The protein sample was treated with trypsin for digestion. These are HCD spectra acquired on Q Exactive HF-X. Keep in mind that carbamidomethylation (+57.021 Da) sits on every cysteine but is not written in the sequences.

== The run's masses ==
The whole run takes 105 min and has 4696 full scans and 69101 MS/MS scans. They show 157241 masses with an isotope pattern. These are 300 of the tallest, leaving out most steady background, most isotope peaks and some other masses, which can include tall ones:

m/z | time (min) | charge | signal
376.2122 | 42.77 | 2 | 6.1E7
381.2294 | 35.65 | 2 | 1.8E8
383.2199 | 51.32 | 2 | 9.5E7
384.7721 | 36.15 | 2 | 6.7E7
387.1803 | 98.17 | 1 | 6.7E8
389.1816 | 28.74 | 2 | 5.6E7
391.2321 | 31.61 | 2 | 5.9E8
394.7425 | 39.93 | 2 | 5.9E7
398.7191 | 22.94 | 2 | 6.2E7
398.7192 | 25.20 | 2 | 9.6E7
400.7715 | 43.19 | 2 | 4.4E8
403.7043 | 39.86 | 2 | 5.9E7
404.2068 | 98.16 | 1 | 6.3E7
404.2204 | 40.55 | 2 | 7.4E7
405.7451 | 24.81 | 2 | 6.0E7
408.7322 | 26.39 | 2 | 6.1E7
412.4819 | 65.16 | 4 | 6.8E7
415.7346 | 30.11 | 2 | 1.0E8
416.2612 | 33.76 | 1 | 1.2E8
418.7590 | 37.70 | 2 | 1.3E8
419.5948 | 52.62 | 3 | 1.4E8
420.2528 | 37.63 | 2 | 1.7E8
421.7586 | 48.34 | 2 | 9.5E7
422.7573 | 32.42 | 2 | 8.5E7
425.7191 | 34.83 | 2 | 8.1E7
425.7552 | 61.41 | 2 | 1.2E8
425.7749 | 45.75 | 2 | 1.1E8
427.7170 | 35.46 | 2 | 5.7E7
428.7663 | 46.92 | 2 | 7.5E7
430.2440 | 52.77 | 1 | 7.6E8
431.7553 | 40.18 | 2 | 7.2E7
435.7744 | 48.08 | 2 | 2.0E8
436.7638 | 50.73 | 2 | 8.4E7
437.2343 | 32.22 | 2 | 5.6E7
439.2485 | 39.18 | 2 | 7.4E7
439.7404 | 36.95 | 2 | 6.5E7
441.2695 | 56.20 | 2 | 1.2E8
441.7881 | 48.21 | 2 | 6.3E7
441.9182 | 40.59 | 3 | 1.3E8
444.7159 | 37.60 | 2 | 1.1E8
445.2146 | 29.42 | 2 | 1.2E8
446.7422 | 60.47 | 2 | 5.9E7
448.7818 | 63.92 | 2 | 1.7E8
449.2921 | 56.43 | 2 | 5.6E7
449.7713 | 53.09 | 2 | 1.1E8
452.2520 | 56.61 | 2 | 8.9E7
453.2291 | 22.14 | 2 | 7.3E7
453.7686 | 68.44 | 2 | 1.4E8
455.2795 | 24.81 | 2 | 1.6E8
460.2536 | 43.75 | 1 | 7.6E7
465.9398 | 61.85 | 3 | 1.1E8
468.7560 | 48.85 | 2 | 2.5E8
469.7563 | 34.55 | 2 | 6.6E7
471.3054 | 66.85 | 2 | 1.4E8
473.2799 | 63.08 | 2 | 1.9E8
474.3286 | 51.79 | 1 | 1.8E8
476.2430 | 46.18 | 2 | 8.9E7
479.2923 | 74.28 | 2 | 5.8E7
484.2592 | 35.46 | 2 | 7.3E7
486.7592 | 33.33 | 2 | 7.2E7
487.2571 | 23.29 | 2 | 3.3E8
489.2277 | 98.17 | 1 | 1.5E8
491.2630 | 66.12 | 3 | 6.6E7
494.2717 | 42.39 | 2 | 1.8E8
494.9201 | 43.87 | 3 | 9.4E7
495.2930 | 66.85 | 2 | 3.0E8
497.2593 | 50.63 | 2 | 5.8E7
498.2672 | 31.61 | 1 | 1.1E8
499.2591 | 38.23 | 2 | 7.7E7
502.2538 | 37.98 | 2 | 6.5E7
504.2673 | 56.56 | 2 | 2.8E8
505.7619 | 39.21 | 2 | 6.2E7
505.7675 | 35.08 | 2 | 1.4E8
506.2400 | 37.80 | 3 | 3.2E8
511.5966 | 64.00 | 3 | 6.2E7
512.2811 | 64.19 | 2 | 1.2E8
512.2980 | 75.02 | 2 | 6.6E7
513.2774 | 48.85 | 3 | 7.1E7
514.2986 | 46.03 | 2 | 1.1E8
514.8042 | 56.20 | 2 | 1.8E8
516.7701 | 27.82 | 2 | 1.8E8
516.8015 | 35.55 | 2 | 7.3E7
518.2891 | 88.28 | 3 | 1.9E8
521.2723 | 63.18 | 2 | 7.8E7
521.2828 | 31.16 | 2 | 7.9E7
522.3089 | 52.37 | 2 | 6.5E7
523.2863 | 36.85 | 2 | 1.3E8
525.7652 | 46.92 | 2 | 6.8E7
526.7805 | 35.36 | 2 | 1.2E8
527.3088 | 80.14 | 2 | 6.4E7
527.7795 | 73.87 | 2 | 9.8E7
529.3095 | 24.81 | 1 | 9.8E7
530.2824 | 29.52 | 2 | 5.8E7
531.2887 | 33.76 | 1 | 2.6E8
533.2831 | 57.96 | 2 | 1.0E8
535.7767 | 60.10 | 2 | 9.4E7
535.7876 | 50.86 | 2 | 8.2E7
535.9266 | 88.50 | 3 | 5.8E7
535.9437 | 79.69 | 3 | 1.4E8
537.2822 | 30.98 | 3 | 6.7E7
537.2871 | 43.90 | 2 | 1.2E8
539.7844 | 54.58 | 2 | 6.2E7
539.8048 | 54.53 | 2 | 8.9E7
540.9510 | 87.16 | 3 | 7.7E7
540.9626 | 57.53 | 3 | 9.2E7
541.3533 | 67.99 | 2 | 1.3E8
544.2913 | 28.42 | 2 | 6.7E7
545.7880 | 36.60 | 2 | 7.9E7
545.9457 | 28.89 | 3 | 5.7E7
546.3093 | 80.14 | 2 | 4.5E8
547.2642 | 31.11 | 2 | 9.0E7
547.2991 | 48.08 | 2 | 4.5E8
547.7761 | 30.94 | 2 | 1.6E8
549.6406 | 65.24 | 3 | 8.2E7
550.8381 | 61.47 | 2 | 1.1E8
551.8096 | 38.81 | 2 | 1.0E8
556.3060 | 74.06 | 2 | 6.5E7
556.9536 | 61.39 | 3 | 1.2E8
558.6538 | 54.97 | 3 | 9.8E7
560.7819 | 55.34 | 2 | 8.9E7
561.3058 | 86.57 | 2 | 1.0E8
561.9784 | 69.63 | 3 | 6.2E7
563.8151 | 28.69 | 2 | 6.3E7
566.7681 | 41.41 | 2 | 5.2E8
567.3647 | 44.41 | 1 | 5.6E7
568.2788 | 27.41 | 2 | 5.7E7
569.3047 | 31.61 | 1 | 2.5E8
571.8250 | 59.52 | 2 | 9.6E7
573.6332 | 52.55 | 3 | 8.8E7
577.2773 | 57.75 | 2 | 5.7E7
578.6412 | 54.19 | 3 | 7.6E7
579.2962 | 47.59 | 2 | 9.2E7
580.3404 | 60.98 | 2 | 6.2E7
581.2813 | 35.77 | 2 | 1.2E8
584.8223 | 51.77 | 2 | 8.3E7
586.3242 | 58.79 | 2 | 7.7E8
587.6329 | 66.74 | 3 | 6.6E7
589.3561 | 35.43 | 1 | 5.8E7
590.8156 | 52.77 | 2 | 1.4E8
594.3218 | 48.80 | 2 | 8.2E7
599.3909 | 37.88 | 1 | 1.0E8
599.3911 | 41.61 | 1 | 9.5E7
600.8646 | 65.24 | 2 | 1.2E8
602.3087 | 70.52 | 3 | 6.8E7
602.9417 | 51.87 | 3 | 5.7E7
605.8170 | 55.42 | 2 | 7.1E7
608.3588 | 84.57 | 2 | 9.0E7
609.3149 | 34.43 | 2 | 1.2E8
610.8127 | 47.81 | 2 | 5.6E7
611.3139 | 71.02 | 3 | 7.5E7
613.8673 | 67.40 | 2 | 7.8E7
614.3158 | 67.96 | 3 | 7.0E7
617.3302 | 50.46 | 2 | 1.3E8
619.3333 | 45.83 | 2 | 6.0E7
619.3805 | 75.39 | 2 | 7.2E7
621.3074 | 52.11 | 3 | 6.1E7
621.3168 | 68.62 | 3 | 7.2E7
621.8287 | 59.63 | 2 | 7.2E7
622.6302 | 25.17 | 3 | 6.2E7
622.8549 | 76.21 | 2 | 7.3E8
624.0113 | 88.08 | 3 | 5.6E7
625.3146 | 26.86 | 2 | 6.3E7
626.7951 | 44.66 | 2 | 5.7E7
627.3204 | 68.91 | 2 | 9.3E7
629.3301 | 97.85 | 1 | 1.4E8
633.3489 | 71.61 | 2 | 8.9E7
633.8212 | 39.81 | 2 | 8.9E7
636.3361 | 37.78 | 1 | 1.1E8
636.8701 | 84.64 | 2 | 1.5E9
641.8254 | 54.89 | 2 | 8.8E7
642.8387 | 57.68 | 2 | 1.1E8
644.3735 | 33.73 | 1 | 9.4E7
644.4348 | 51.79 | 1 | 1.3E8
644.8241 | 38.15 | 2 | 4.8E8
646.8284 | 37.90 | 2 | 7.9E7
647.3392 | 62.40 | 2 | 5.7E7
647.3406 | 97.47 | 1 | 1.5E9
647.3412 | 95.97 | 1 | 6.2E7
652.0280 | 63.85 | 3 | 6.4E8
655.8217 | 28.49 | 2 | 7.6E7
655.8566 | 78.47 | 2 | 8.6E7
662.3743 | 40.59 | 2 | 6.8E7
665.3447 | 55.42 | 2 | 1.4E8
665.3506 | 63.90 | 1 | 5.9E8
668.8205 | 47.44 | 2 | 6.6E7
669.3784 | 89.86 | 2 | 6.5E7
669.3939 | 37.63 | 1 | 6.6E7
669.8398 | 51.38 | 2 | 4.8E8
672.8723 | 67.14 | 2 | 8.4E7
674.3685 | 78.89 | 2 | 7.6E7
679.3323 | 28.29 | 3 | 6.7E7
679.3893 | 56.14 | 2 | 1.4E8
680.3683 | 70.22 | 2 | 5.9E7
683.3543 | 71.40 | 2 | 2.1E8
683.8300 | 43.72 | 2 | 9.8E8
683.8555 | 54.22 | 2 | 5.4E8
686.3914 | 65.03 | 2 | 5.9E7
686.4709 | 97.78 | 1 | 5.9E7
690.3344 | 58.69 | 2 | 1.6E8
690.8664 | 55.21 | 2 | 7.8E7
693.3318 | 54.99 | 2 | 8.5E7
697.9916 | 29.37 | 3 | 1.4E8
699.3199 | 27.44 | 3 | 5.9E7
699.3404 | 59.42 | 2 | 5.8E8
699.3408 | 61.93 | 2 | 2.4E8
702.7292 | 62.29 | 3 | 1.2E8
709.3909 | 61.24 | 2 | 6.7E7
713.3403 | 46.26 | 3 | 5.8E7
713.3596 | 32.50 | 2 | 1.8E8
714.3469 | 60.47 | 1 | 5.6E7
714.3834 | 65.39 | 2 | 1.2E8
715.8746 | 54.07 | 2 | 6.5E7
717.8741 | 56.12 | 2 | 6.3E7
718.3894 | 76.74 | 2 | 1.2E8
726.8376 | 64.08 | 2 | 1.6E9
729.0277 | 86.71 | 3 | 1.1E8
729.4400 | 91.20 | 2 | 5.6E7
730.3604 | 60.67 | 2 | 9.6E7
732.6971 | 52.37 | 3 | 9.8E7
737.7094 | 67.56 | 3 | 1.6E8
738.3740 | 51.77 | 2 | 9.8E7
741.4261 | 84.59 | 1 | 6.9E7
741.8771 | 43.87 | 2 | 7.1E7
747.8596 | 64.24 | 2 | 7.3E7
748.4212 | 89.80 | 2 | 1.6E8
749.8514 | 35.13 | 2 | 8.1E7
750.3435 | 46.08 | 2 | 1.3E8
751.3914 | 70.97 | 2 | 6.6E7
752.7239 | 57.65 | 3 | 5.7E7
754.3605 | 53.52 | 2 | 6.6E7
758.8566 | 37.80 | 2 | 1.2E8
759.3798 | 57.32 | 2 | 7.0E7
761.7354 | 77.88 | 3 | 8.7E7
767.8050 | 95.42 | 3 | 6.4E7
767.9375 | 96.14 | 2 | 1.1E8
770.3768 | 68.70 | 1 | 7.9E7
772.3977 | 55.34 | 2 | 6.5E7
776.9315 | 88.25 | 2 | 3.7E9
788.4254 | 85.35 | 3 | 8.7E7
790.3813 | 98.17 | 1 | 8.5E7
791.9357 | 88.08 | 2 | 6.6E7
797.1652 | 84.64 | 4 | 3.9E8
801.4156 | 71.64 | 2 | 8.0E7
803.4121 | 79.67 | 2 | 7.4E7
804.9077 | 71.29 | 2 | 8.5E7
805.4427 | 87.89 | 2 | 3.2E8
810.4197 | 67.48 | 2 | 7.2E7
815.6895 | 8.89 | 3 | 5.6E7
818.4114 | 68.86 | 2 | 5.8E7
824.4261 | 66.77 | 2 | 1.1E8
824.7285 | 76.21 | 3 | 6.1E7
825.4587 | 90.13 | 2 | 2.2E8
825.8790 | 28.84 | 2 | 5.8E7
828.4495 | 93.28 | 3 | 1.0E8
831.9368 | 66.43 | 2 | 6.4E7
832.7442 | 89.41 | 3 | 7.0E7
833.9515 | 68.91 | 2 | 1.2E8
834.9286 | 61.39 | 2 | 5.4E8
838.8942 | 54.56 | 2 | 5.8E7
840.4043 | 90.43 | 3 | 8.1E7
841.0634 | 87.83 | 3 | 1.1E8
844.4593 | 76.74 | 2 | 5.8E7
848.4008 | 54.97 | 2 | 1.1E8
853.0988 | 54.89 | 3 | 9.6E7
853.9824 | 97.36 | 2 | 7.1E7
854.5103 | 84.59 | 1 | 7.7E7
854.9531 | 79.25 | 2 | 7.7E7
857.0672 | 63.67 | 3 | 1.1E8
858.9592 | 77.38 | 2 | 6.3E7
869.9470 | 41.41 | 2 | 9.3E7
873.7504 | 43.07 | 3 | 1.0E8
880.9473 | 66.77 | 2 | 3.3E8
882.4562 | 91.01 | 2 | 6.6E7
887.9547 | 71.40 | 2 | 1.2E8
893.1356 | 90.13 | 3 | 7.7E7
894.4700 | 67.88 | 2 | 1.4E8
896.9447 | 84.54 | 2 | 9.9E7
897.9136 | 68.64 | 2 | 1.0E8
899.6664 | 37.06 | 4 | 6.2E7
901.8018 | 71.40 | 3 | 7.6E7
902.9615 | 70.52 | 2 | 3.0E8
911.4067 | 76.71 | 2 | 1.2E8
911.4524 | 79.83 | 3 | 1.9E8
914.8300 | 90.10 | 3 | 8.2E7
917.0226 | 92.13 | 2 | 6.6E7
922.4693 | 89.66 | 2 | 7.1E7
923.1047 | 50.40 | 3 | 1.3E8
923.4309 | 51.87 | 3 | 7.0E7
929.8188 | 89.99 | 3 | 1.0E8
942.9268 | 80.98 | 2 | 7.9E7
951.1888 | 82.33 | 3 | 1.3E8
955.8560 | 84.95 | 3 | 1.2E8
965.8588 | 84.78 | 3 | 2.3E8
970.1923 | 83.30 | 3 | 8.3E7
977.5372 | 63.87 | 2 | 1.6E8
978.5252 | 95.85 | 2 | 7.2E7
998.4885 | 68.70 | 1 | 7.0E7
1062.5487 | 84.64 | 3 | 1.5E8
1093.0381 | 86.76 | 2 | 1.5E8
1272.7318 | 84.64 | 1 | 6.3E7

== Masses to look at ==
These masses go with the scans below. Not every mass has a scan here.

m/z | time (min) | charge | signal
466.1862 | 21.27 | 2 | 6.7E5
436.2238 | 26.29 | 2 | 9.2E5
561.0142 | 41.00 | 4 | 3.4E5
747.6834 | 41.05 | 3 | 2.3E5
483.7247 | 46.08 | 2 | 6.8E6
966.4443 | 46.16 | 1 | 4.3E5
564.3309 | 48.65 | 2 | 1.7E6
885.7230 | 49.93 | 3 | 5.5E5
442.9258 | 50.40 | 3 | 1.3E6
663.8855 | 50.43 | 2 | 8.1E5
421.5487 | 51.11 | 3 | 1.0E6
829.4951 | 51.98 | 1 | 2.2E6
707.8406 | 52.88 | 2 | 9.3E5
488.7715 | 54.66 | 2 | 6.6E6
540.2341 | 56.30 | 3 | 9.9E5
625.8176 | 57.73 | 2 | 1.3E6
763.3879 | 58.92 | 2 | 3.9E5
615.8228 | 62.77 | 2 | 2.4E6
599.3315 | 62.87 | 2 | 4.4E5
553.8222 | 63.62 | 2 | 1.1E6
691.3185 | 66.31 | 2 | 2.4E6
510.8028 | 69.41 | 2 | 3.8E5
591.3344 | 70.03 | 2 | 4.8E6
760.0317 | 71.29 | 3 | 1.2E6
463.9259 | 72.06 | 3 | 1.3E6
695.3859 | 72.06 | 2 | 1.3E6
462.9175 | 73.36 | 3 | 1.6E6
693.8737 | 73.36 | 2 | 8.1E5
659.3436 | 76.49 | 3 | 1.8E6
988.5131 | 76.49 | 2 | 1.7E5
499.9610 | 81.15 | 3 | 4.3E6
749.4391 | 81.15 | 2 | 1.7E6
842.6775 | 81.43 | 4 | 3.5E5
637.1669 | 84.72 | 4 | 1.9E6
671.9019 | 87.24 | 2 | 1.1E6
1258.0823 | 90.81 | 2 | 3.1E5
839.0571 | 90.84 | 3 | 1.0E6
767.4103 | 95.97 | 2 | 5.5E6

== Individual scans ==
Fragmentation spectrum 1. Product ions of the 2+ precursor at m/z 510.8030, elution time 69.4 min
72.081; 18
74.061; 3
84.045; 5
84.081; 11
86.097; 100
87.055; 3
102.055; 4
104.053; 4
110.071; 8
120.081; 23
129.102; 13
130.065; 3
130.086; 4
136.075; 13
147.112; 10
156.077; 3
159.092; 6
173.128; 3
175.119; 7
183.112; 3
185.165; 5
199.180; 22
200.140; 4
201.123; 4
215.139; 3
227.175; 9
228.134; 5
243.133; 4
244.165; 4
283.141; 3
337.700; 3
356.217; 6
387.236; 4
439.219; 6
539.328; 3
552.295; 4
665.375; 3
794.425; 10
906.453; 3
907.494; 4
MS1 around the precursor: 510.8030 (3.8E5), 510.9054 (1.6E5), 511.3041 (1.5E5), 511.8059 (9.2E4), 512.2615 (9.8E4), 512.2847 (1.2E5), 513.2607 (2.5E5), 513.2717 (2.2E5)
Peptide matches:
1. LLEILYEK 99%
Peak identities: imm(E-H2O) (84.045) | imm(K-NH3) (84.081) | imm(L/I) (86.097) | imm(E) (102.055) | y1-H2O (129.102) | y1-NH3 (130.086) | imm(Y) (136.075) | y1 (147.112) | a2 (199.180) | internal LE-CO (215.139) | b2 (227.175) | internal LE (243.133) | b3 (356.217) | y3 (439.219) | y4 (552.295) | y6 (794.425)

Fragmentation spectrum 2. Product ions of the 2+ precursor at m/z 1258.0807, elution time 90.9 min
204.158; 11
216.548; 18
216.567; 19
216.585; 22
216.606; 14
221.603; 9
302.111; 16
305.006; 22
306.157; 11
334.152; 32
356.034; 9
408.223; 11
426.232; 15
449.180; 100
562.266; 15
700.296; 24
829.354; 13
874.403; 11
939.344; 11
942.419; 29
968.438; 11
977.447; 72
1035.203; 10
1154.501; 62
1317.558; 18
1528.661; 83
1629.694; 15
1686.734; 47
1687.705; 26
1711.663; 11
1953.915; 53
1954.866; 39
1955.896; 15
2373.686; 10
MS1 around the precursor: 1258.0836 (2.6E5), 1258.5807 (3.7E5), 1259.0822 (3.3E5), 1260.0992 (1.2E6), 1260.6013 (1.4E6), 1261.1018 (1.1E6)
Peptide matches:
1. FWDLPGIGTPNYPDLETYCEK 99%
Peak identities: internal WD (302.111) | a2 (306.157) | b2 (334.152) | internal PGIGT (426.232) | b3 (449.180) | b4 (562.266) | y5 (700.296) | y7 (942.419) | y17-H2O++ (968.438) | y17++ (977.447) | y9 (1154.501) | y10 (1317.558) | y12 (1528.661) | y13 (1629.694) | y14 (1686.734) | y17 (1953.915)

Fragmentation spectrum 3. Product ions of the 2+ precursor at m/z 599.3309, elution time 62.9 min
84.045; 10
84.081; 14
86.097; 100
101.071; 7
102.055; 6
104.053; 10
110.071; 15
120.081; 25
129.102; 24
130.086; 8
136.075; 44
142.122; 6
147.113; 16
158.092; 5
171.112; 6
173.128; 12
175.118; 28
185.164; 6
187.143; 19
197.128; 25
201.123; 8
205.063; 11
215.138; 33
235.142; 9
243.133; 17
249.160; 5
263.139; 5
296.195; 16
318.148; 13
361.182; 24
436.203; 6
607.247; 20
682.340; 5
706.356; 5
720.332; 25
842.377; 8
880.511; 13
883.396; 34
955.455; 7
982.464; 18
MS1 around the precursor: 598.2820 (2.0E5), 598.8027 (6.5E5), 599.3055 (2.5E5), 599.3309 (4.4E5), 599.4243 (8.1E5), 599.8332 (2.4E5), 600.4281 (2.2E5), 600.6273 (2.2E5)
Peptide matches:
1. M[Oxidation]GIAVVSYTLK 90%
Peak identities: imm(K-NH3) (84.081) | imm(L/I) (86.097) | imm(M) (104.053) | y1-H2O (129.102) | y1-NH3 (130.086) | imm(Y) (136.075) | y1 (147.113) | b2 (205.063) | b3 (318.148) | y8 (880.511)

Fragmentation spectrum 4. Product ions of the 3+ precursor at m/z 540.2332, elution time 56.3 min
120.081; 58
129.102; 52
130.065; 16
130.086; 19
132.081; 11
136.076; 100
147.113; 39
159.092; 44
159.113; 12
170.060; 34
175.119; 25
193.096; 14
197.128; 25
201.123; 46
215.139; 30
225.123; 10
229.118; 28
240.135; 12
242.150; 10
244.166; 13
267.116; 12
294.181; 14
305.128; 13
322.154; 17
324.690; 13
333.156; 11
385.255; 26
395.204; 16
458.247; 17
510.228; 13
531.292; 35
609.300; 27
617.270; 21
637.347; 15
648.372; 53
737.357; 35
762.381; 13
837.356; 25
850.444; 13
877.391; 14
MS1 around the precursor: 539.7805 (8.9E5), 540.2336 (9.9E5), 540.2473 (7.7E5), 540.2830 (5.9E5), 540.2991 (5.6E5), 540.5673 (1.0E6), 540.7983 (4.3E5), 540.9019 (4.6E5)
Peptide matches:
1. WYMNFDDDEKQK 60%
Peak identities: imm(F) (120.081) | y1-H2O (129.102) | y1-NH3 (130.086) | imm(Y) (136.076) | y1 (147.113) | imm(W) (159.092) | a2 (322.154) | y3-H2O (385.255) | y7 (877.391)

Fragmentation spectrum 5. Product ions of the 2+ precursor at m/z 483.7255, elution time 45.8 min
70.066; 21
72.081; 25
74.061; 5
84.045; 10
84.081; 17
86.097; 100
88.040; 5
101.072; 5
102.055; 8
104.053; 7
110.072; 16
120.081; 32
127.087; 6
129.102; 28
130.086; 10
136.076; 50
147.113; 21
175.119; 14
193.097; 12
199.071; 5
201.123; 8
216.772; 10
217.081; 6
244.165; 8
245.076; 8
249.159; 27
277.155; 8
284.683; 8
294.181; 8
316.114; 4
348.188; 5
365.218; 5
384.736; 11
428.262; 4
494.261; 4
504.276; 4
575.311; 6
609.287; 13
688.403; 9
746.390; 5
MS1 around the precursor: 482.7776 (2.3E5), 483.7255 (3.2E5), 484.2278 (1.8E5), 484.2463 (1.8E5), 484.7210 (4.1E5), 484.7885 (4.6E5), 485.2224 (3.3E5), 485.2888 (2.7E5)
Peptide matches:
1. EDLDEAFK 99%
Peak identities: imm(E-H2O) (84.045) | imm(K-NH3) (84.081) | imm(L/I) (86.097) | imm(D) (88.040) | a1 (102.055) | imm(F) (120.081) | y1-H2O (129.102) | y1-NH3 (130.086) | y1 (147.113) | a2 (217.081) | b2 (245.076) | y2-NH3 (277.155) | y2 (294.181) | internal DEA (316.114) | y3-NH3 (348.188) | y3 (365.218) | y4 (494.261) | y5 (609.287)

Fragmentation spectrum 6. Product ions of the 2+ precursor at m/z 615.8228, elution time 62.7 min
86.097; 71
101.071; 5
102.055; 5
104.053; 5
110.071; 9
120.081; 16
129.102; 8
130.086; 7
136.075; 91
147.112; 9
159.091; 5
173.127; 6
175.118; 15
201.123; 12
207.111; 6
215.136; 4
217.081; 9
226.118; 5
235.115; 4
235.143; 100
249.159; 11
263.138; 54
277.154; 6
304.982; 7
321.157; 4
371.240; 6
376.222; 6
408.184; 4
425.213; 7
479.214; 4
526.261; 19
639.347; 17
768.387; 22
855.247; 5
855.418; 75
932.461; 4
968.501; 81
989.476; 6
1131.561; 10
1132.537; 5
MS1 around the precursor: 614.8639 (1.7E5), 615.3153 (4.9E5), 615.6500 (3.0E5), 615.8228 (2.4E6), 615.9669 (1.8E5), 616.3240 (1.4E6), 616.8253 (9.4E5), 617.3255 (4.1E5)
Peptide matches:
1. VYITLDTSYR 95%
Peak identities: imm(L/I) (86.097) | imm(Y) (136.075) | y1 (175.118) | internal IT (215.136) | internal DT (217.081) | a2 (235.143) | internal YI-CO (249.159) | b2 (263.138) | internal YI (277.154) | y2-NH3 (321.157) | b3 (376.222) | y3-NH3 (408.184) | y3 (425.213) | y4 (526.261) | y7 (855.418) | y8 (968.501) | y9 (1131.561)

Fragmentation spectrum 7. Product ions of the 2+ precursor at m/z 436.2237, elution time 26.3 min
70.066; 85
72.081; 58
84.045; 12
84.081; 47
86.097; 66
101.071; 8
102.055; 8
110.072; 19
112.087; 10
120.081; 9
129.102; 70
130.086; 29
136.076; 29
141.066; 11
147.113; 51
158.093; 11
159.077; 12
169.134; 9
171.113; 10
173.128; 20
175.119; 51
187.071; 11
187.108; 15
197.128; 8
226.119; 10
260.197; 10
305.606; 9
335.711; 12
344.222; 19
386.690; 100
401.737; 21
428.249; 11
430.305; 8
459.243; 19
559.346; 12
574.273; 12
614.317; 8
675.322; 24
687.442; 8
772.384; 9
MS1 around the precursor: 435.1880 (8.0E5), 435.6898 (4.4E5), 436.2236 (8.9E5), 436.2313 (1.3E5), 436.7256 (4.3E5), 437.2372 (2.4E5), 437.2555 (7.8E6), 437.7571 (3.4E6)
Peptide matches:
1. VPTDHFR 90%
Peak identities: imm(P) (70.066) | imm(V) (72.081) | imm(H) (110.072) | imm(R-NH3) (112.087) | imm(F) (120.081) | y1-NH3 (158.093) | a2 (169.134) | y1 (175.119) | b2 (197.128) | y6++ (386.690) | y3 (459.243) | y4 (574.273) | y5 (675.322)

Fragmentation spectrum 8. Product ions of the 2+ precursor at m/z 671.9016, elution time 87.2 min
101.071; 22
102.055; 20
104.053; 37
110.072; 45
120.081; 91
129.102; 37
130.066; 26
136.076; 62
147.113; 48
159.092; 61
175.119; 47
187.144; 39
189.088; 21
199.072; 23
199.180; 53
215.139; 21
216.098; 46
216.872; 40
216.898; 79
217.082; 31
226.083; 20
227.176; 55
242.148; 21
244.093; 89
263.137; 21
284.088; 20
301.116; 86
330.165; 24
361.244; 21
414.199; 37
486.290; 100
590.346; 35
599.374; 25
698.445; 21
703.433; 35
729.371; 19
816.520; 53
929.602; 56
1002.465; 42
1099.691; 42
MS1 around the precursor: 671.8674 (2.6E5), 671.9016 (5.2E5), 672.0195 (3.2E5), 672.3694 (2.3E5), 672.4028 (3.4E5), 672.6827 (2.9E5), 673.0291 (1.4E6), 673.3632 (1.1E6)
Peptide matches:
1. NEGLLLLTQLTK 99%
Peak identities: imm(Q) (101.071) | imm(E) (102.055) | y1-H2O (129.102) | y1 (147.113) | a2 (216.098) | b2-H2O (226.083) | b2 (244.093) | b3-NH3 (284.088) | b3 (301.116) | y3 (361.244) | b4 (414.199) | y5 (590.346) | y6 (703.433) | y7 (816.520) | y8 (929.602)

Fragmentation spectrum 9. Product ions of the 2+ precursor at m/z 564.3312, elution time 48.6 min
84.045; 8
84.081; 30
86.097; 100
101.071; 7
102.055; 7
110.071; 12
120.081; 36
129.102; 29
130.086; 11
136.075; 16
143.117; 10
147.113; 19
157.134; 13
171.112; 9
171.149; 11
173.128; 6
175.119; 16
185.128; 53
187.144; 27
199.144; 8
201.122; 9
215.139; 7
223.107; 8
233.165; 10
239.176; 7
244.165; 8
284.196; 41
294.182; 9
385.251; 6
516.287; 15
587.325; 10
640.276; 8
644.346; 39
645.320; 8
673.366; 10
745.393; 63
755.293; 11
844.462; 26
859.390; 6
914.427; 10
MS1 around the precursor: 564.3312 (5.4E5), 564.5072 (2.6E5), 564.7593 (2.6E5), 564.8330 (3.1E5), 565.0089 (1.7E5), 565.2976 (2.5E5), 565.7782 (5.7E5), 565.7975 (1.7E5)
Peptide matches:
1. VAIVTGAGGGIGR 99%
Peak identities: imm(L/I) (86.097) | a2 (143.117) | internal AI-CO (157.134) | b2 (171.112) | internal VT-CO (173.128) | y1 (175.119) | internal AI (185.128) | internal VT (201.122) | b3 (284.196) | y6 (516.287) | y7 (587.325) | y8 (644.346) | y9 (745.393) | y10 (844.462)

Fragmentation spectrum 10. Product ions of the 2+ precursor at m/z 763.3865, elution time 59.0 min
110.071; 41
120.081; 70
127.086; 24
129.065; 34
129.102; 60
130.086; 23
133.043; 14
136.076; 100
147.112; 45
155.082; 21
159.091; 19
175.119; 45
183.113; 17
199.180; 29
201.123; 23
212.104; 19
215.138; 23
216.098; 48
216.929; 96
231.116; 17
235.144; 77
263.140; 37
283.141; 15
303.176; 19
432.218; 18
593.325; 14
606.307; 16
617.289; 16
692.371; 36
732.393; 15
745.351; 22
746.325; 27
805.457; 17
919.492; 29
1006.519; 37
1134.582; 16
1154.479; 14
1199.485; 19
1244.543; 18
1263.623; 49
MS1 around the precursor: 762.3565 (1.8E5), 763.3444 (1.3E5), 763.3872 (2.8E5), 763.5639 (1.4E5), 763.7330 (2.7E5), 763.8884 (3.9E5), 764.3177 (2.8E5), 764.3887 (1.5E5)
Peptide matches:
1. YVEQSNIFLEQR 99%
Peak identities: imm(F) (120.081) | imm(Y) (136.076) | y1 (175.119) | internal QS (216.098) | a2 (235.144) | b2 (263.140) | y2 (303.176) | y3 (432.218) | y5 (692.371) | y6 (805.457) | y7 (919.492) | y8 (1006.519) | y9 (1134.582) | y10 (1263.623)

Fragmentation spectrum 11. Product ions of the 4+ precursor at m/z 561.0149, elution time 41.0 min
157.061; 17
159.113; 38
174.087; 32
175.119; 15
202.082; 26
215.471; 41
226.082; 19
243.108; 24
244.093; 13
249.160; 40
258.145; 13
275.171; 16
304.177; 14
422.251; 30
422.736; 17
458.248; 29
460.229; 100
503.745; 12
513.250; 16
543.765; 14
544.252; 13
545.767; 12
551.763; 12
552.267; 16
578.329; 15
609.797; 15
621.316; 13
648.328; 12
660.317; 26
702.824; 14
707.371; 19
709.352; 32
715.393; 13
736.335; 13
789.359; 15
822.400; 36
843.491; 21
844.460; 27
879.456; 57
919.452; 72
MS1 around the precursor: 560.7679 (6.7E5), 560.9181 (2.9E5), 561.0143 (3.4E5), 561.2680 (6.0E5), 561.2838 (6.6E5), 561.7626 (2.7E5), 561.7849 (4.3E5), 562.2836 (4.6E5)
Peptide matches:
1. RFPGYDGETQDYSADVHRK 90%
Peak identities: b2 (304.177) | b4 (458.248) | y9++ (545.767) | y10++ (609.797) | b5 (621.316) | y11++ (660.317) | b6 (736.335)

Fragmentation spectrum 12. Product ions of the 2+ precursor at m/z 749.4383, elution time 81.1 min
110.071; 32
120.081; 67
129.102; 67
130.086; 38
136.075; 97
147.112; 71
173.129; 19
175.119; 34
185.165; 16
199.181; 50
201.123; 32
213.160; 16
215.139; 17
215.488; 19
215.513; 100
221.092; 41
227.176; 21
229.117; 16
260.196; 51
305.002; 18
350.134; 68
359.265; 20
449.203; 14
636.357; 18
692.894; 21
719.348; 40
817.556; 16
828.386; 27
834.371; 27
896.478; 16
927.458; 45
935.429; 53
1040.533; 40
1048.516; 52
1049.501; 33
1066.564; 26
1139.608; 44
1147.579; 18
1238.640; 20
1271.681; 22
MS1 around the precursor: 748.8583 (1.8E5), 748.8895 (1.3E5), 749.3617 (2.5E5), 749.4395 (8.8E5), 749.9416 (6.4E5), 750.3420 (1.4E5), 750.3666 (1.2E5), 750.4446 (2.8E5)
Peptide matches:
1. LLDSDHFVIVVLK 99%
Peak identities: imm(H) (110.071) | imm(F) (120.081) | y1-H2O (129.102) | y1-NH3 (130.086) | y1 (147.112) | internal VI-CO (185.165) | a2 (199.181) | internal LD-CO (201.123) | internal VI (213.160) | b2 (227.176) | internal LD (229.117) | y2 (260.196) | y3 (359.265) | y11++ (636.357) | y12++ (692.894) | y7 (817.556) | b7 (828.386) | b8 (927.458) | b9 (1040.533) | b10 (1139.608) | y11 (1271.681)

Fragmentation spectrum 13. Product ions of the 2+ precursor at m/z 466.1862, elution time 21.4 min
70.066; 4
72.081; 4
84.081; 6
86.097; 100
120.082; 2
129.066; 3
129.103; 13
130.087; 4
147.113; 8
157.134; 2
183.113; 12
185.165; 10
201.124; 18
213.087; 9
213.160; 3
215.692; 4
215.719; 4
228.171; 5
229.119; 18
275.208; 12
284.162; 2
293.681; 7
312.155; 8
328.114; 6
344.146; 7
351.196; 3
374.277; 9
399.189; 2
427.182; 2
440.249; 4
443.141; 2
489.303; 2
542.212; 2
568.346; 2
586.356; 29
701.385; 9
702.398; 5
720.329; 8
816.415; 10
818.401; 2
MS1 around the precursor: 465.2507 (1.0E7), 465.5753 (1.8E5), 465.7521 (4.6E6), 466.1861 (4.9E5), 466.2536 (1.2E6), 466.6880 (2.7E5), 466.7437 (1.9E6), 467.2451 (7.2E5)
Peptide matches:
1. ECFTCSK 30%
Peak identities: imm(K-NH3) (84.081) | imm(F) (120.082) | y1-H2O (129.103) | y1-NH3 (130.087) | y1 (147.113)

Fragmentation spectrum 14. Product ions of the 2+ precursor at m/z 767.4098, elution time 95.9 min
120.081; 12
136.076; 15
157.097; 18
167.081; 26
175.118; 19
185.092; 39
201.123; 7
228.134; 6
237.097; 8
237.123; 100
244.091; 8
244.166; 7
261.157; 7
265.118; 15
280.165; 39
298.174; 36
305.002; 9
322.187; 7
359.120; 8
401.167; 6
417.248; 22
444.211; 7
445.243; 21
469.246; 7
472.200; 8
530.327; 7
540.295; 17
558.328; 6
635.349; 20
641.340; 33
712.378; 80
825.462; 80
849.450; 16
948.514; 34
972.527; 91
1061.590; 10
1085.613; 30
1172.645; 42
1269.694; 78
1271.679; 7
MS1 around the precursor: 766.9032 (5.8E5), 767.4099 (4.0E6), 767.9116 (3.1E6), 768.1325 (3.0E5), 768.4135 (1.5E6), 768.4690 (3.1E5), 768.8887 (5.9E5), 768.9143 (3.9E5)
Peptide matches:
1. LDGDAIVDFVEALR picked at isotope +1 70%
Peak identities: imm(F) (120.081) | y1 (175.118) | a2 (201.123) | b4 (401.167) | a5 (444.211) | b5 (472.200) | y7 (849.450) | y8 (948.514) | y9 (1061.590)

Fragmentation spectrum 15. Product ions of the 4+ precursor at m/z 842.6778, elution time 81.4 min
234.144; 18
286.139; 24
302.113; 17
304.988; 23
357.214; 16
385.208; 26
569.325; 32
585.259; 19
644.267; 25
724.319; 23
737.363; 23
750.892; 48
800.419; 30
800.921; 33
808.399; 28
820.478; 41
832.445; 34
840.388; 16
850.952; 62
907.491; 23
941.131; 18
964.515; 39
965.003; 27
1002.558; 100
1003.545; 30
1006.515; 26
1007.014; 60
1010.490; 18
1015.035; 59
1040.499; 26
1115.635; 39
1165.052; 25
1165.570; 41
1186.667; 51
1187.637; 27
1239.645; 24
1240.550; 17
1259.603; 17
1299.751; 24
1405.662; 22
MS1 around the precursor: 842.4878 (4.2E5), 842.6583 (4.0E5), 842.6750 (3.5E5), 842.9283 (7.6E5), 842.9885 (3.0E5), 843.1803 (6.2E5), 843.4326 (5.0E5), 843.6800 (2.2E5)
Peptide matches:
1. WDVNEPVEEAAVTNLTVNFGPQHPAAHGVLR 90%
Peak identities: b2 (302.113) | b5 (644.267) | y14++ (750.892) | y8 (820.478) | b7 (840.388) | y16++ (850.952) | y17++ (907.491) | y18++ (964.515) | y19++ (1015.035) | b11 (1240.550)

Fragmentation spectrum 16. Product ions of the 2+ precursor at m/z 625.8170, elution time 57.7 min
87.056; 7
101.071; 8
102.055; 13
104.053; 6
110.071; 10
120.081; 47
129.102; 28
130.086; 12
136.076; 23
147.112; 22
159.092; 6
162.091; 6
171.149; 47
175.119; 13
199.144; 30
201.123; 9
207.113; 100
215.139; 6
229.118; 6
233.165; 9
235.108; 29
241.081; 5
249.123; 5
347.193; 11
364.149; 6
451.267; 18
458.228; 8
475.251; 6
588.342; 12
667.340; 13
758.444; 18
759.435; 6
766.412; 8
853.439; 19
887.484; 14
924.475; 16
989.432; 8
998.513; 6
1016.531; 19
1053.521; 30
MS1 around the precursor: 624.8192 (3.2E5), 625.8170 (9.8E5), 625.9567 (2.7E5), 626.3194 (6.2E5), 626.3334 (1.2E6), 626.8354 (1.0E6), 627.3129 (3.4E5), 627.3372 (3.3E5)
Peptide matches:
1. SFEEGLLQAEK 99%
Peak identities: imm(Q) (101.071) | imm(E) (102.055) | imm(F) (120.081) | y1-H2O (129.102) | y1-NH3 (130.086) | y1 (147.112) | a2 (207.113) | b2 (235.108) | y3 (347.193) | b3 (364.149) | y4-NH3 (458.228) | y4 (475.251) | y5 (588.342) | y7 (758.444) | y8 (887.484) | y9-H2O (998.513) | y9 (1016.531)

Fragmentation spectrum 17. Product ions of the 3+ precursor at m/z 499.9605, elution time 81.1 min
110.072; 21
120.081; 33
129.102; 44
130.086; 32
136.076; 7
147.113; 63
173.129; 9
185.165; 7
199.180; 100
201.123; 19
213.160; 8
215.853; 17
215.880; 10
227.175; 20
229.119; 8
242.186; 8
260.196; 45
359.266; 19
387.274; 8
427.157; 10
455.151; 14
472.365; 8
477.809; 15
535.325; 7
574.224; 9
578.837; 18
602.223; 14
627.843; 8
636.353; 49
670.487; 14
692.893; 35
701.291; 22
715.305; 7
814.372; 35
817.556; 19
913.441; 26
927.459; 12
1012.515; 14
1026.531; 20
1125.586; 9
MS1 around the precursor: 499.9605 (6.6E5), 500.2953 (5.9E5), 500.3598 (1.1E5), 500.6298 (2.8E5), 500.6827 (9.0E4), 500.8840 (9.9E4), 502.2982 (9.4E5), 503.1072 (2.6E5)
The same neutral mass as scan 12, at another charge and at about the same time. Recurring here: scan 12's b2, b8, y1, y2, y3, y7, y11++ and y12++.
Peptide matches:
1. LLDSDHFVIVVLK 99%
Peak identities: imm(H) (110.072) | imm(F) (120.081) | y1-H2O (129.102) | y1-NH3 (130.086) | y1 (147.113) | internal VI-CO (185.165) | a2 (199.180) | internal LD-CO (201.123) | internal VI (213.160) | b2 (227.175) | internal LD (229.119) | y2-H2O (242.186) | y2 (260.196) | y3 (359.266) | internal DSDH (455.151) | y8++ (477.809) | y9++ (535.325) | y10++ (578.837) | y11-NH3++ (627.843) | y11++ (636.353) | y6 (670.487) | y12++ (692.893) | y7 (817.556) | b8 (927.459)

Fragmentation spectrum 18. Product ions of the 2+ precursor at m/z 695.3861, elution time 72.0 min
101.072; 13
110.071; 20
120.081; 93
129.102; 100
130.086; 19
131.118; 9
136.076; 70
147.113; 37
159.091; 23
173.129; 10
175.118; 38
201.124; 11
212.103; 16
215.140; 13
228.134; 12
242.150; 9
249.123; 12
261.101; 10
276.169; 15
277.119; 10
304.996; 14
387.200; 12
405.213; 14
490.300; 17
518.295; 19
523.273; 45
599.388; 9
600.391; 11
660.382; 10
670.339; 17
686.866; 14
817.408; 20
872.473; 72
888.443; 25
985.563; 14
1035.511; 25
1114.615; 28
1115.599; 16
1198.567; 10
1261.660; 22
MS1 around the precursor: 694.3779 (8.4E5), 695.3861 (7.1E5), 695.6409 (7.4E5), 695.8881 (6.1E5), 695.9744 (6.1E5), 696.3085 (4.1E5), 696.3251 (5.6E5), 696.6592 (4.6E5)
Peptide matches:
1. KFEIPDELSALK 99%
Peak identities: imm(F) (120.081) | y1-H2O (129.102) | y1-NH3 (130.086) | y1 (147.113) | b2 (276.169) | b3-H2O (387.200) | b3 (405.213) | a4 (490.300) | b4 (518.295) | y6 (660.382) | precursor-NH3++ (686.866) | y8 (872.473) | y9 (985.563) | y10 (1114.615) | y11 (1261.660)

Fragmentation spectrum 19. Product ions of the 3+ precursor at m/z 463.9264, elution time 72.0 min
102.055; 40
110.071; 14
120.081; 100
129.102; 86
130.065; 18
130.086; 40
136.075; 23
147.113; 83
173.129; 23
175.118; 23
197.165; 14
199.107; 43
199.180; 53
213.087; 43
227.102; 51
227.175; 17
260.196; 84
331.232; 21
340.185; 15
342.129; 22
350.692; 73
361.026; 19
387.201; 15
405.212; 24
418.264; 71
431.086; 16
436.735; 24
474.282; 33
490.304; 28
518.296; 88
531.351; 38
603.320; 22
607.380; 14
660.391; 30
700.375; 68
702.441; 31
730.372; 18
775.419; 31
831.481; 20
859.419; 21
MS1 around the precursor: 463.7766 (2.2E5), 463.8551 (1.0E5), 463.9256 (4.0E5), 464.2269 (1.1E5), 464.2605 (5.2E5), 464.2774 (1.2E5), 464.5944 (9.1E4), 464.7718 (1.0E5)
The same neutral mass as scan 18, in a different charge state and at about the same time. The peaks in common include scan 18's b3, b4, y1 and y6.
Peptide matches:
1. KFEIPDELSALK 99%
Peak identities: imm(E) (102.055) | imm(F) (120.081) | y1-H2O (129.102) | y1-NH3 (130.086) | y1 (147.113) | internal PD (213.087) | y2 (260.196) | y3 (331.232) | internal EIP (340.185) | internal PDE (342.129) | b3-H2O (387.201) | b3 (405.212) | y4 (418.264) | y8++ (436.735) | a4 (490.304) | b4 (518.296) | y5 (531.351) | y6 (660.391) | b6 (730.372) | y7 (775.419) | b7 (859.419)

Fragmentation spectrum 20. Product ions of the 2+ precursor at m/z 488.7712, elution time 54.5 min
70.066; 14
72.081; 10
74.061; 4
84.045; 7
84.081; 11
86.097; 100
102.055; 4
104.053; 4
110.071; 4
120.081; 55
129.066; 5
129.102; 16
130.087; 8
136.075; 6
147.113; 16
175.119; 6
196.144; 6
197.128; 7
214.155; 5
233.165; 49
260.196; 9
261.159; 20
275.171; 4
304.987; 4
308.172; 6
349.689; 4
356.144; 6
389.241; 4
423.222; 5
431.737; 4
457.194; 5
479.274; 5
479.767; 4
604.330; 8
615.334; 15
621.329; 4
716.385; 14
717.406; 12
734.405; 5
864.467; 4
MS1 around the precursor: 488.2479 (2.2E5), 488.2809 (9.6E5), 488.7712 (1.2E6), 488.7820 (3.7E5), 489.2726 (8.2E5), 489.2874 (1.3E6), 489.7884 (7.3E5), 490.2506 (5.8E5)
Peptide matches:
1. LFTPEEIK 99%
Peak identities: imm(P) (70.066) | imm(T) (74.061) | imm(E-H2O) (84.045) | imm(K-NH3) (84.081) | imm(L/I) (86.097) | imm(E) (102.055) | imm(F) (120.081) | y1-H2O (129.102) | y1-NH3 (130.087) | y1 (147.113) | a2 (233.165) | y2 (260.196) | b2 (261.159) | y5++ (308.172) | y6-H2O++ (349.689) | internal PEE (356.144) | y3 (389.241) | y7-H2O++ (423.222) | internal TPEE (457.194) | precursor-H2O++ (479.767) | y5 (615.334) | y6 (716.385)

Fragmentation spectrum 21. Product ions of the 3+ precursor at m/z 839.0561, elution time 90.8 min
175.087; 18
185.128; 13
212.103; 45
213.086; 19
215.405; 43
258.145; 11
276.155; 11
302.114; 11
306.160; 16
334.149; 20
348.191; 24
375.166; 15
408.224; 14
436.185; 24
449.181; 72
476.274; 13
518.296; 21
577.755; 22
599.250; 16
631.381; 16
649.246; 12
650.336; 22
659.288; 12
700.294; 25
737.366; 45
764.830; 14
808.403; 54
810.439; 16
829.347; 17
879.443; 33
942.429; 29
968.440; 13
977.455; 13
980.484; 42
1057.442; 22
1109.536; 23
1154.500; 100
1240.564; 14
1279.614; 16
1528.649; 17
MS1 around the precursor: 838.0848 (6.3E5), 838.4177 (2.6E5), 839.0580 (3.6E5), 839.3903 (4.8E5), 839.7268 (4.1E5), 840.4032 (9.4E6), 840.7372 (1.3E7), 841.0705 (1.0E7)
Same neutral mass as scan 2, in a different charge state and at about the same time. The peaks in common include that scan's b2, b3, y5, y7, y9, y12 and y17++.
Peptide matches:
1. FWDLPGIGTPNYPDLETYCEK 99%
Peak identities: internal PN (212.103) | internal PD (213.086) | y2-H2O (258.145) | y2 (276.155) | internal WD (302.114) | a2 (306.160) | b2 (334.149) | internal PNY (375.166) | y3 (436.185) | b3 (449.181) | y9++ (577.755) | y4 (599.250) | y10++ (659.288) | y5 (700.294) | y12++ (764.830) | y6 (829.347) | y7 (942.429) | y17-H2O++ (968.440) | y17++ (977.455) | y8 (1057.442) | y9 (1154.500) | y12 (1528.649)

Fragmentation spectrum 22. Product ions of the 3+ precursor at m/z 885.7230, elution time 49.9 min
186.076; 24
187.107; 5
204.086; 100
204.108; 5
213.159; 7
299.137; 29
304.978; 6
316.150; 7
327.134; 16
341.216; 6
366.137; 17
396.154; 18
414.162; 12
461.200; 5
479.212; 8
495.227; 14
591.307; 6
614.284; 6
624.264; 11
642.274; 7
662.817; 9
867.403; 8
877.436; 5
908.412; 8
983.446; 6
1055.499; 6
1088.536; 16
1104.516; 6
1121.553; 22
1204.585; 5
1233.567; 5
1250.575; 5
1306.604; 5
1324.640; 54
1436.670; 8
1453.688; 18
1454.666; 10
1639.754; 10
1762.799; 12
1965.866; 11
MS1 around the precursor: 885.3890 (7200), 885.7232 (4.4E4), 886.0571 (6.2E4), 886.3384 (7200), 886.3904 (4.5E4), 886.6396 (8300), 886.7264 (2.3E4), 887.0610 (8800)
Peptide matches: unassigned

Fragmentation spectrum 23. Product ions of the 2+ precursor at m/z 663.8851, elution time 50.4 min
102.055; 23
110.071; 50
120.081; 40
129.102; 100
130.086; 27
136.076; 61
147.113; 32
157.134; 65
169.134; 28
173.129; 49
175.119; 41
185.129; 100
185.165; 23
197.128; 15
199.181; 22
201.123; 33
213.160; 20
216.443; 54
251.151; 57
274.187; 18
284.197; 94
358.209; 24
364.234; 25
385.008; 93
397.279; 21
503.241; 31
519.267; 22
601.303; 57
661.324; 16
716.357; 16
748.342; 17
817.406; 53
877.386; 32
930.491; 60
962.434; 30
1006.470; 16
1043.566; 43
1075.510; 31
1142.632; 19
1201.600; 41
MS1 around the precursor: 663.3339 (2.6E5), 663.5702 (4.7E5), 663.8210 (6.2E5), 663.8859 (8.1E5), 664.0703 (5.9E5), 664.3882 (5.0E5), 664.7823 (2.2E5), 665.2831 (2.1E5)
Peptide matches:
1. ALVILTDDKPNK 99%
Peak identities: y1-H2O (129.102) | y1-NH3 (130.086) | y1 (147.113) | a2 (157.134) | b2 (185.129) | b3 (284.197) | y3 (358.209) | b4 (397.279) | y6 (716.357) | y7 (817.406) | y8 (930.491) | y9 (1043.566) | y10 (1142.632)

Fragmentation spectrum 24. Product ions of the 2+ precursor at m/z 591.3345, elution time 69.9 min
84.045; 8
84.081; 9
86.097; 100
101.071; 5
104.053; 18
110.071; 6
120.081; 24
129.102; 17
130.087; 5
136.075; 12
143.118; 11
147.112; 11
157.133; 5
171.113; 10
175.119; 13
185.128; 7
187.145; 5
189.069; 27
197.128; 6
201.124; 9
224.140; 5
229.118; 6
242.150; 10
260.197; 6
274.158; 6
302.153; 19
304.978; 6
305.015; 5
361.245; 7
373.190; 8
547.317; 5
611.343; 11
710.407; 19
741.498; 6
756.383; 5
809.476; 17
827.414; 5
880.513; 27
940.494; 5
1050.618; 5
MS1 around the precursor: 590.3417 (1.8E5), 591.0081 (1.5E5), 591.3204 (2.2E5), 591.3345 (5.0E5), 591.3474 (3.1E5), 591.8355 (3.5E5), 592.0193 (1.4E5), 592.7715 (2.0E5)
Compared with scan 3, the neutral mass is about 15.99 Da lighter. Shared peaks include scan 3's y1 and y8. Shifted by that mass: scan 3's b2 to 189.069, b3 to 302.153.
Peptide matches:
1. MGIAVVSYTLK 99%
Peak identities: imm(K-NH3) (84.081) | imm(L/I) (86.097) | imm(M) (104.053) | y1-H2O (129.102) | y1-NH3 (130.087) | imm(Y) (136.075) | internal GI-CO (143.118) | y1 (147.112) | internal IA-CO (157.133) | internal GI (171.113) | internal IA (185.128) | b2 (189.069) | internal GIA (242.150) | y2 (260.197) | a3 (274.158) | b3 (302.153) | y3 (361.245) | b4 (373.190) | y5 (611.343) | y6 (710.407) | y7 (809.476) | y8 (880.513) | y10 (1050.618)

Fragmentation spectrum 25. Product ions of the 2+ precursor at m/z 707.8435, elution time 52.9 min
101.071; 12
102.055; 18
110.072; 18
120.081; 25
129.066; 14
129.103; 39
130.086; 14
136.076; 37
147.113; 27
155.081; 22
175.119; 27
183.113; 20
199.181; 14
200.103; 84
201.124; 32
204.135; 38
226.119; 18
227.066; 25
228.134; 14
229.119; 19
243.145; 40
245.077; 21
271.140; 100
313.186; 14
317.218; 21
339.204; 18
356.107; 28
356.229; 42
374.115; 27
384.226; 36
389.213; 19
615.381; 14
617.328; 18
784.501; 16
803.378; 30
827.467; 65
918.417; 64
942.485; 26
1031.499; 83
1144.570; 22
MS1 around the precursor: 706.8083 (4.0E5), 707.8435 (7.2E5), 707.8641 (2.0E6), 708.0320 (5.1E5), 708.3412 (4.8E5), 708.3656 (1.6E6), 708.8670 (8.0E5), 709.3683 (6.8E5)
Peptide matches:
1. EDEVDPDLINAGK 90%
Peak identities: a1 (102.055) | y1-H2O (129.103) | y1-NH3 (130.086) | y1 (147.113) | y2 (204.135) | b2-H2O (227.066) | b2 (245.077) | b3-H2O (356.107) | b3 (374.115) | y4 (389.213) | y6 (615.381) | y8 (827.467) | y9 (942.485)
Probably co-isolated: AGAAILDADGNEIGK, 2+, precursor 707.86. Ions: b2 (129.066) | b3 (200.103) | b4 (271.140) | y3 (317.218) | b5 (384.226) | y6 (617.328) | y9 (918.417) | y10 (1031.499)

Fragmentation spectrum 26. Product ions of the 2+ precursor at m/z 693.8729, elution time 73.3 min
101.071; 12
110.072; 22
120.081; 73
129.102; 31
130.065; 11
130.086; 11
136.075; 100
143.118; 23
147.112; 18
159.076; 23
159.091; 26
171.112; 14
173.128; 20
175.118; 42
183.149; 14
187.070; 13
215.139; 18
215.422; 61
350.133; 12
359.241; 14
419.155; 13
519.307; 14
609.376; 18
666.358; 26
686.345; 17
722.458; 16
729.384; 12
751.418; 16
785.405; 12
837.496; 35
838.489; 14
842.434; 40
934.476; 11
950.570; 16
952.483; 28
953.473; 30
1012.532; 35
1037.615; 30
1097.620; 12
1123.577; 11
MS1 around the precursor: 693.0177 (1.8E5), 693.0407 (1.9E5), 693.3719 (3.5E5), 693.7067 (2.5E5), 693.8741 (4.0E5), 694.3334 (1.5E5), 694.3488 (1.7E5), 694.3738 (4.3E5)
Peptide matches:
1. DAYSIDLHLALR 99%
Peak identities: imm(H) (110.072) | imm(Y) (136.075) | a2 (159.076) | y1 (175.118) | b2 (187.070) | b3 (350.133) | y3 (359.241) | b4-H2O (419.155) | y9++ (519.307) | y5 (609.376) | y6 (722.458) | y7 (837.496) | y8 (950.570) | y9 (1037.615)

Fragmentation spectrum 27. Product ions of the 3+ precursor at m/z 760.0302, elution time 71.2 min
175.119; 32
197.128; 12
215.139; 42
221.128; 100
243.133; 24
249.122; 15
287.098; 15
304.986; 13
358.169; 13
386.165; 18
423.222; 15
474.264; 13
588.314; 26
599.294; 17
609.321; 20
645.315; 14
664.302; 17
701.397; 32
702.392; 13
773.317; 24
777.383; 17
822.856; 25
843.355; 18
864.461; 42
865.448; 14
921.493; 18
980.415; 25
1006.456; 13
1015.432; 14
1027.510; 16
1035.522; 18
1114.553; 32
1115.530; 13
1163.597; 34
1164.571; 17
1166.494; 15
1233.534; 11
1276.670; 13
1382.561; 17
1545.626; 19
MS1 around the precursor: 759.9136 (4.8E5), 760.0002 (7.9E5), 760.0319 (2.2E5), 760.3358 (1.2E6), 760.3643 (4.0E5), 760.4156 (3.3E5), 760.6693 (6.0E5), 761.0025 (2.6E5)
Peptide matches:
1. SREYQLNDSAAYYLNSLDR 90%
Peak identities: y1 (175.119) | b5 (664.302) | b6 (777.383) | b8 (1006.456) | y9 (1114.553)

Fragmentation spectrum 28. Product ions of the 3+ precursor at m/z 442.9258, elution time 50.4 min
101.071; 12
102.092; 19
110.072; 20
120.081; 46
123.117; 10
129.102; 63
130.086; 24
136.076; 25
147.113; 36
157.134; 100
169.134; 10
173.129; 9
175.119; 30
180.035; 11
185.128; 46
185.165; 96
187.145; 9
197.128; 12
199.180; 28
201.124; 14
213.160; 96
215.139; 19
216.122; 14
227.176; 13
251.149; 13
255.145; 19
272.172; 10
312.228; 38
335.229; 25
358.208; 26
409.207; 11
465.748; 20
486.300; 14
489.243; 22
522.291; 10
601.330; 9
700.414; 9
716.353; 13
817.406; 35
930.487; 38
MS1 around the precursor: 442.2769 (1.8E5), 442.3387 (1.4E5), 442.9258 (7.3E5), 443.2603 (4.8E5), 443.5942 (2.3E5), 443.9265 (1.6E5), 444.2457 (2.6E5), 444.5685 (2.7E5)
The same neutral mass as scan 23, at another charge and at about the same time. Recurring here: that scan's b2, y1, y3, y6, y7 and y8.
Peptide matches:
1. ALVILTDDKPNK 99%
Peak identities: y1-H2O (129.102) | y1-NH3 (130.086) | y1 (147.113) | a2 (157.134) | b2 (185.128) | y3 (358.208) | y7++ (409.207) | y8++ (465.748) | y4 (486.300) | y9++ (522.291) | y5 (601.330) | y6 (716.353) | y7 (817.406) | y8 (930.487)

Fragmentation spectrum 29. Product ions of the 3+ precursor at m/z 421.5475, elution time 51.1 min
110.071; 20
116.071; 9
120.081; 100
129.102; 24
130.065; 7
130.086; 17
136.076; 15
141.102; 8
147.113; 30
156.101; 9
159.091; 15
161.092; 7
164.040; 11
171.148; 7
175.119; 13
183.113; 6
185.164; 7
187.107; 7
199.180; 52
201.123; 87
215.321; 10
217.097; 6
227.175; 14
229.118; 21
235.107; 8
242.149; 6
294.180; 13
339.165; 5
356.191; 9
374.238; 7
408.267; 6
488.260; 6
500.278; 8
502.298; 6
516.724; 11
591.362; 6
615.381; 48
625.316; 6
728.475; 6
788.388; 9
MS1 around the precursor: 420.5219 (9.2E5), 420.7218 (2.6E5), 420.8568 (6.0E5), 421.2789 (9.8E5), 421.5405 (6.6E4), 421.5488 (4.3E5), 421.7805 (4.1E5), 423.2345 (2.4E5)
Peptide matches:
1. FDLVYHGHFK 99%
Peak identities: imm(H) (110.071) | imm(F) (120.081) | y1-H2O (129.102) | y1-NH3 (130.086) | imm(Y) (136.076) | y1 (147.113) | a2 (235.107) | y2 (294.180) | y4 (488.260) | y5 (625.316) | y6 (788.388)

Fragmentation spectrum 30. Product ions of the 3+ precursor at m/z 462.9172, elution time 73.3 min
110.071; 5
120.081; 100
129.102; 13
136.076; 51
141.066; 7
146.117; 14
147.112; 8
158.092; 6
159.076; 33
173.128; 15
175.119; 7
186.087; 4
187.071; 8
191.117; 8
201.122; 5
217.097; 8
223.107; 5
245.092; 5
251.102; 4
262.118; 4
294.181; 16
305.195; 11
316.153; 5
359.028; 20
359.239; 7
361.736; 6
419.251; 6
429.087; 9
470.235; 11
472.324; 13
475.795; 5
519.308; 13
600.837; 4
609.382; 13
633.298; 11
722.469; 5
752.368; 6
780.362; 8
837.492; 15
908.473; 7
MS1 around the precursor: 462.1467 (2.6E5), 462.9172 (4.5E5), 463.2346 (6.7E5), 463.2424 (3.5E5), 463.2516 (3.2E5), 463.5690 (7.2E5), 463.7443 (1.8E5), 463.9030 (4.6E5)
The same neutral mass as scan 26, at another charge and at about the same time. Recurring here: scan 26's b2, y1, y3, y5, y6, y7 and y9++.
Peptide matches:
1. DAYSIDLHLALR 99%
Peak identities: imm(H) (110.071) | imm(Y) (136.076) | y1-NH3 (158.092) | a2 (159.076) | internal SI-CO (173.128) | y1 (175.119) | b2 (187.071) | internal SI (201.122) | internal YS-CO (223.107) | internal YS (251.102) | y5++ (305.195) | y3 (359.239) | y6++ (361.736) | y7++ (419.251) | y4 (472.324) | y8++ (475.795) | y9++ (519.308) | y10++ (600.837) | y5 (609.382) | y6 (722.469) | y7 (837.492)

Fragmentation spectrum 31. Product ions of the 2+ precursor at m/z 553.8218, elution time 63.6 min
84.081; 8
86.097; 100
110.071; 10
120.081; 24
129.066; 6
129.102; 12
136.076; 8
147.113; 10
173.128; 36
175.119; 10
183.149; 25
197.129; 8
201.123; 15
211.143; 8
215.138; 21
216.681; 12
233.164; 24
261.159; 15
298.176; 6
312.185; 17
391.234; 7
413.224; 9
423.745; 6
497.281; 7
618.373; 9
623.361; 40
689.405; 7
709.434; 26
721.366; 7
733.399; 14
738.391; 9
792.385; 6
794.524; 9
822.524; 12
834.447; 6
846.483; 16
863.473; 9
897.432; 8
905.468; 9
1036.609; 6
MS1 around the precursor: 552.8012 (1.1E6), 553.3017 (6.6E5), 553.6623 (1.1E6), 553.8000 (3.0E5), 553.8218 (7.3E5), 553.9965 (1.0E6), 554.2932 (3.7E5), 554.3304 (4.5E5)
Peptide matches:
1. LFLDFAKPR 99%
Peak identities: imm(K-NH3) (84.081) | imm(L/I) (86.097) | imm(F) (120.081) | y1 (175.119) | a2 (233.164) | b2 (261.159) | y7++ (423.745) | y8++ (497.281) | y5 (618.373) | y6 (733.399) | y7 (846.483)

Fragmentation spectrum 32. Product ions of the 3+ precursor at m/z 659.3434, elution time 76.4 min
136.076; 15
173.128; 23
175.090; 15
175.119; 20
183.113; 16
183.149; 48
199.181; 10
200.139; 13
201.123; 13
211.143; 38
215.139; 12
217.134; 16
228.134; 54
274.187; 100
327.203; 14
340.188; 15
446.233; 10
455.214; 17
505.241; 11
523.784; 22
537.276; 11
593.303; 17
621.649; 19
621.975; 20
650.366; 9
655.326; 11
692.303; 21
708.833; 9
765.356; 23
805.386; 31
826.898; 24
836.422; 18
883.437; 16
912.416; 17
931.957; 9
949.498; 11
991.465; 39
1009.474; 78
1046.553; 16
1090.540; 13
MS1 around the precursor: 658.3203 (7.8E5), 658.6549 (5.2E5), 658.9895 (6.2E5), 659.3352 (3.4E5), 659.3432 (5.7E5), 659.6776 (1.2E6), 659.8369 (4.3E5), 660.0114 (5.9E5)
Peptide matches:
1. IPLEDVTAKPFGDFGDVR 99%
Peak identities: internal VT-CO (173.128) | y1 (175.119) | internal VT-H2O (183.113) | a2 (183.149) | internal AK (200.139) | internal VT (201.123) | b2 (211.143) | y2 (274.187) | internal PLE (340.188) | y4 (446.233) | internal PLED (455.214) | y9++ (505.241) | y5 (593.303) | y17+++ (621.649) | y12++ (655.326) | y7 (765.356) | y15++ (826.898) | y16++ (883.437) | y8 (912.416) | y17++ (931.957) | y9-H2O (991.465) | y9 (1009.474)

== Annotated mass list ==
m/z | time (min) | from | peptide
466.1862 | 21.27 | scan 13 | ECFTCSK (only a guess)
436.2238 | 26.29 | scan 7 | VPTDHFR
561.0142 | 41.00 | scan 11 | RFPGYDGETQDYSADVHRK
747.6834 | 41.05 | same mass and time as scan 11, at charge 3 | RFPGYDGETQDYSADVHRK
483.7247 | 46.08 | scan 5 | EDLDEAFK
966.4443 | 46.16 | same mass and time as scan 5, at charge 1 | EDLDEAFK
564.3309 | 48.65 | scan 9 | VAIVTGAGGGIGR
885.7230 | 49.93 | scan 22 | no label
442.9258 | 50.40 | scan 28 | ALVILTDDKPNK
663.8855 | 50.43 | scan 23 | ALVILTDDKPNK
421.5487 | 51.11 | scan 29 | FDLVYHGHFK
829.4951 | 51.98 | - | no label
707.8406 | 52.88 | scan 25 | EDEVDPDLINAGK
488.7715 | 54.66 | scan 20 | LFTPEEIK
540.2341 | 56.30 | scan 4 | WYMNFDDDEKQK (uncertain)
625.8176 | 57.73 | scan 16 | SFEEGLLQAEK
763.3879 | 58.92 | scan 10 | YVEQSNIFLEQR
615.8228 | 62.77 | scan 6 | VYITLDTSYR
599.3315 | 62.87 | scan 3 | M[Oxidation]GIAVVSYTLK
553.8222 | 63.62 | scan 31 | LFLDFAKPR
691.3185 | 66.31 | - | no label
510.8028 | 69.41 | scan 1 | LLEILYEK
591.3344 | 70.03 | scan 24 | MGIAVVSYTLK
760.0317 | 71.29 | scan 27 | SREYQLNDSAAYYLNSLDR
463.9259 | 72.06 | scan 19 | KFEIPDELSALK
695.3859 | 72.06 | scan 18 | KFEIPDELSALK
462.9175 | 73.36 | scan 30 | DAYSIDLHLALR
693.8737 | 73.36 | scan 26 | DAYSIDLHLALR
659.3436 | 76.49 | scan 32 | IPLEDVTAKPFGDFGDVR
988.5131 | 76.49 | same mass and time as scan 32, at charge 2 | IPLEDVTAKPFGDFGDVR
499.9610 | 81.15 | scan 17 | LLDSDHFVIVVLK
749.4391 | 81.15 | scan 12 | LLDSDHFVIVVLK
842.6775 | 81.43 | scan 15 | WDVNEPVEEAAVTNLTVNFGPQHPAAHGVLR
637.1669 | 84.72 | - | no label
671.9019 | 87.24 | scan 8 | NEGLLLLTQLTK
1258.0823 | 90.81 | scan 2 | FWDLPGIGTPNYPDLETYCEK
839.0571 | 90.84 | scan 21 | FWDLPGIGTPNYPDLETYCEK
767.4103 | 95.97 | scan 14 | LDGDAIVDFVEALR picked at isotope +1 (uncertain)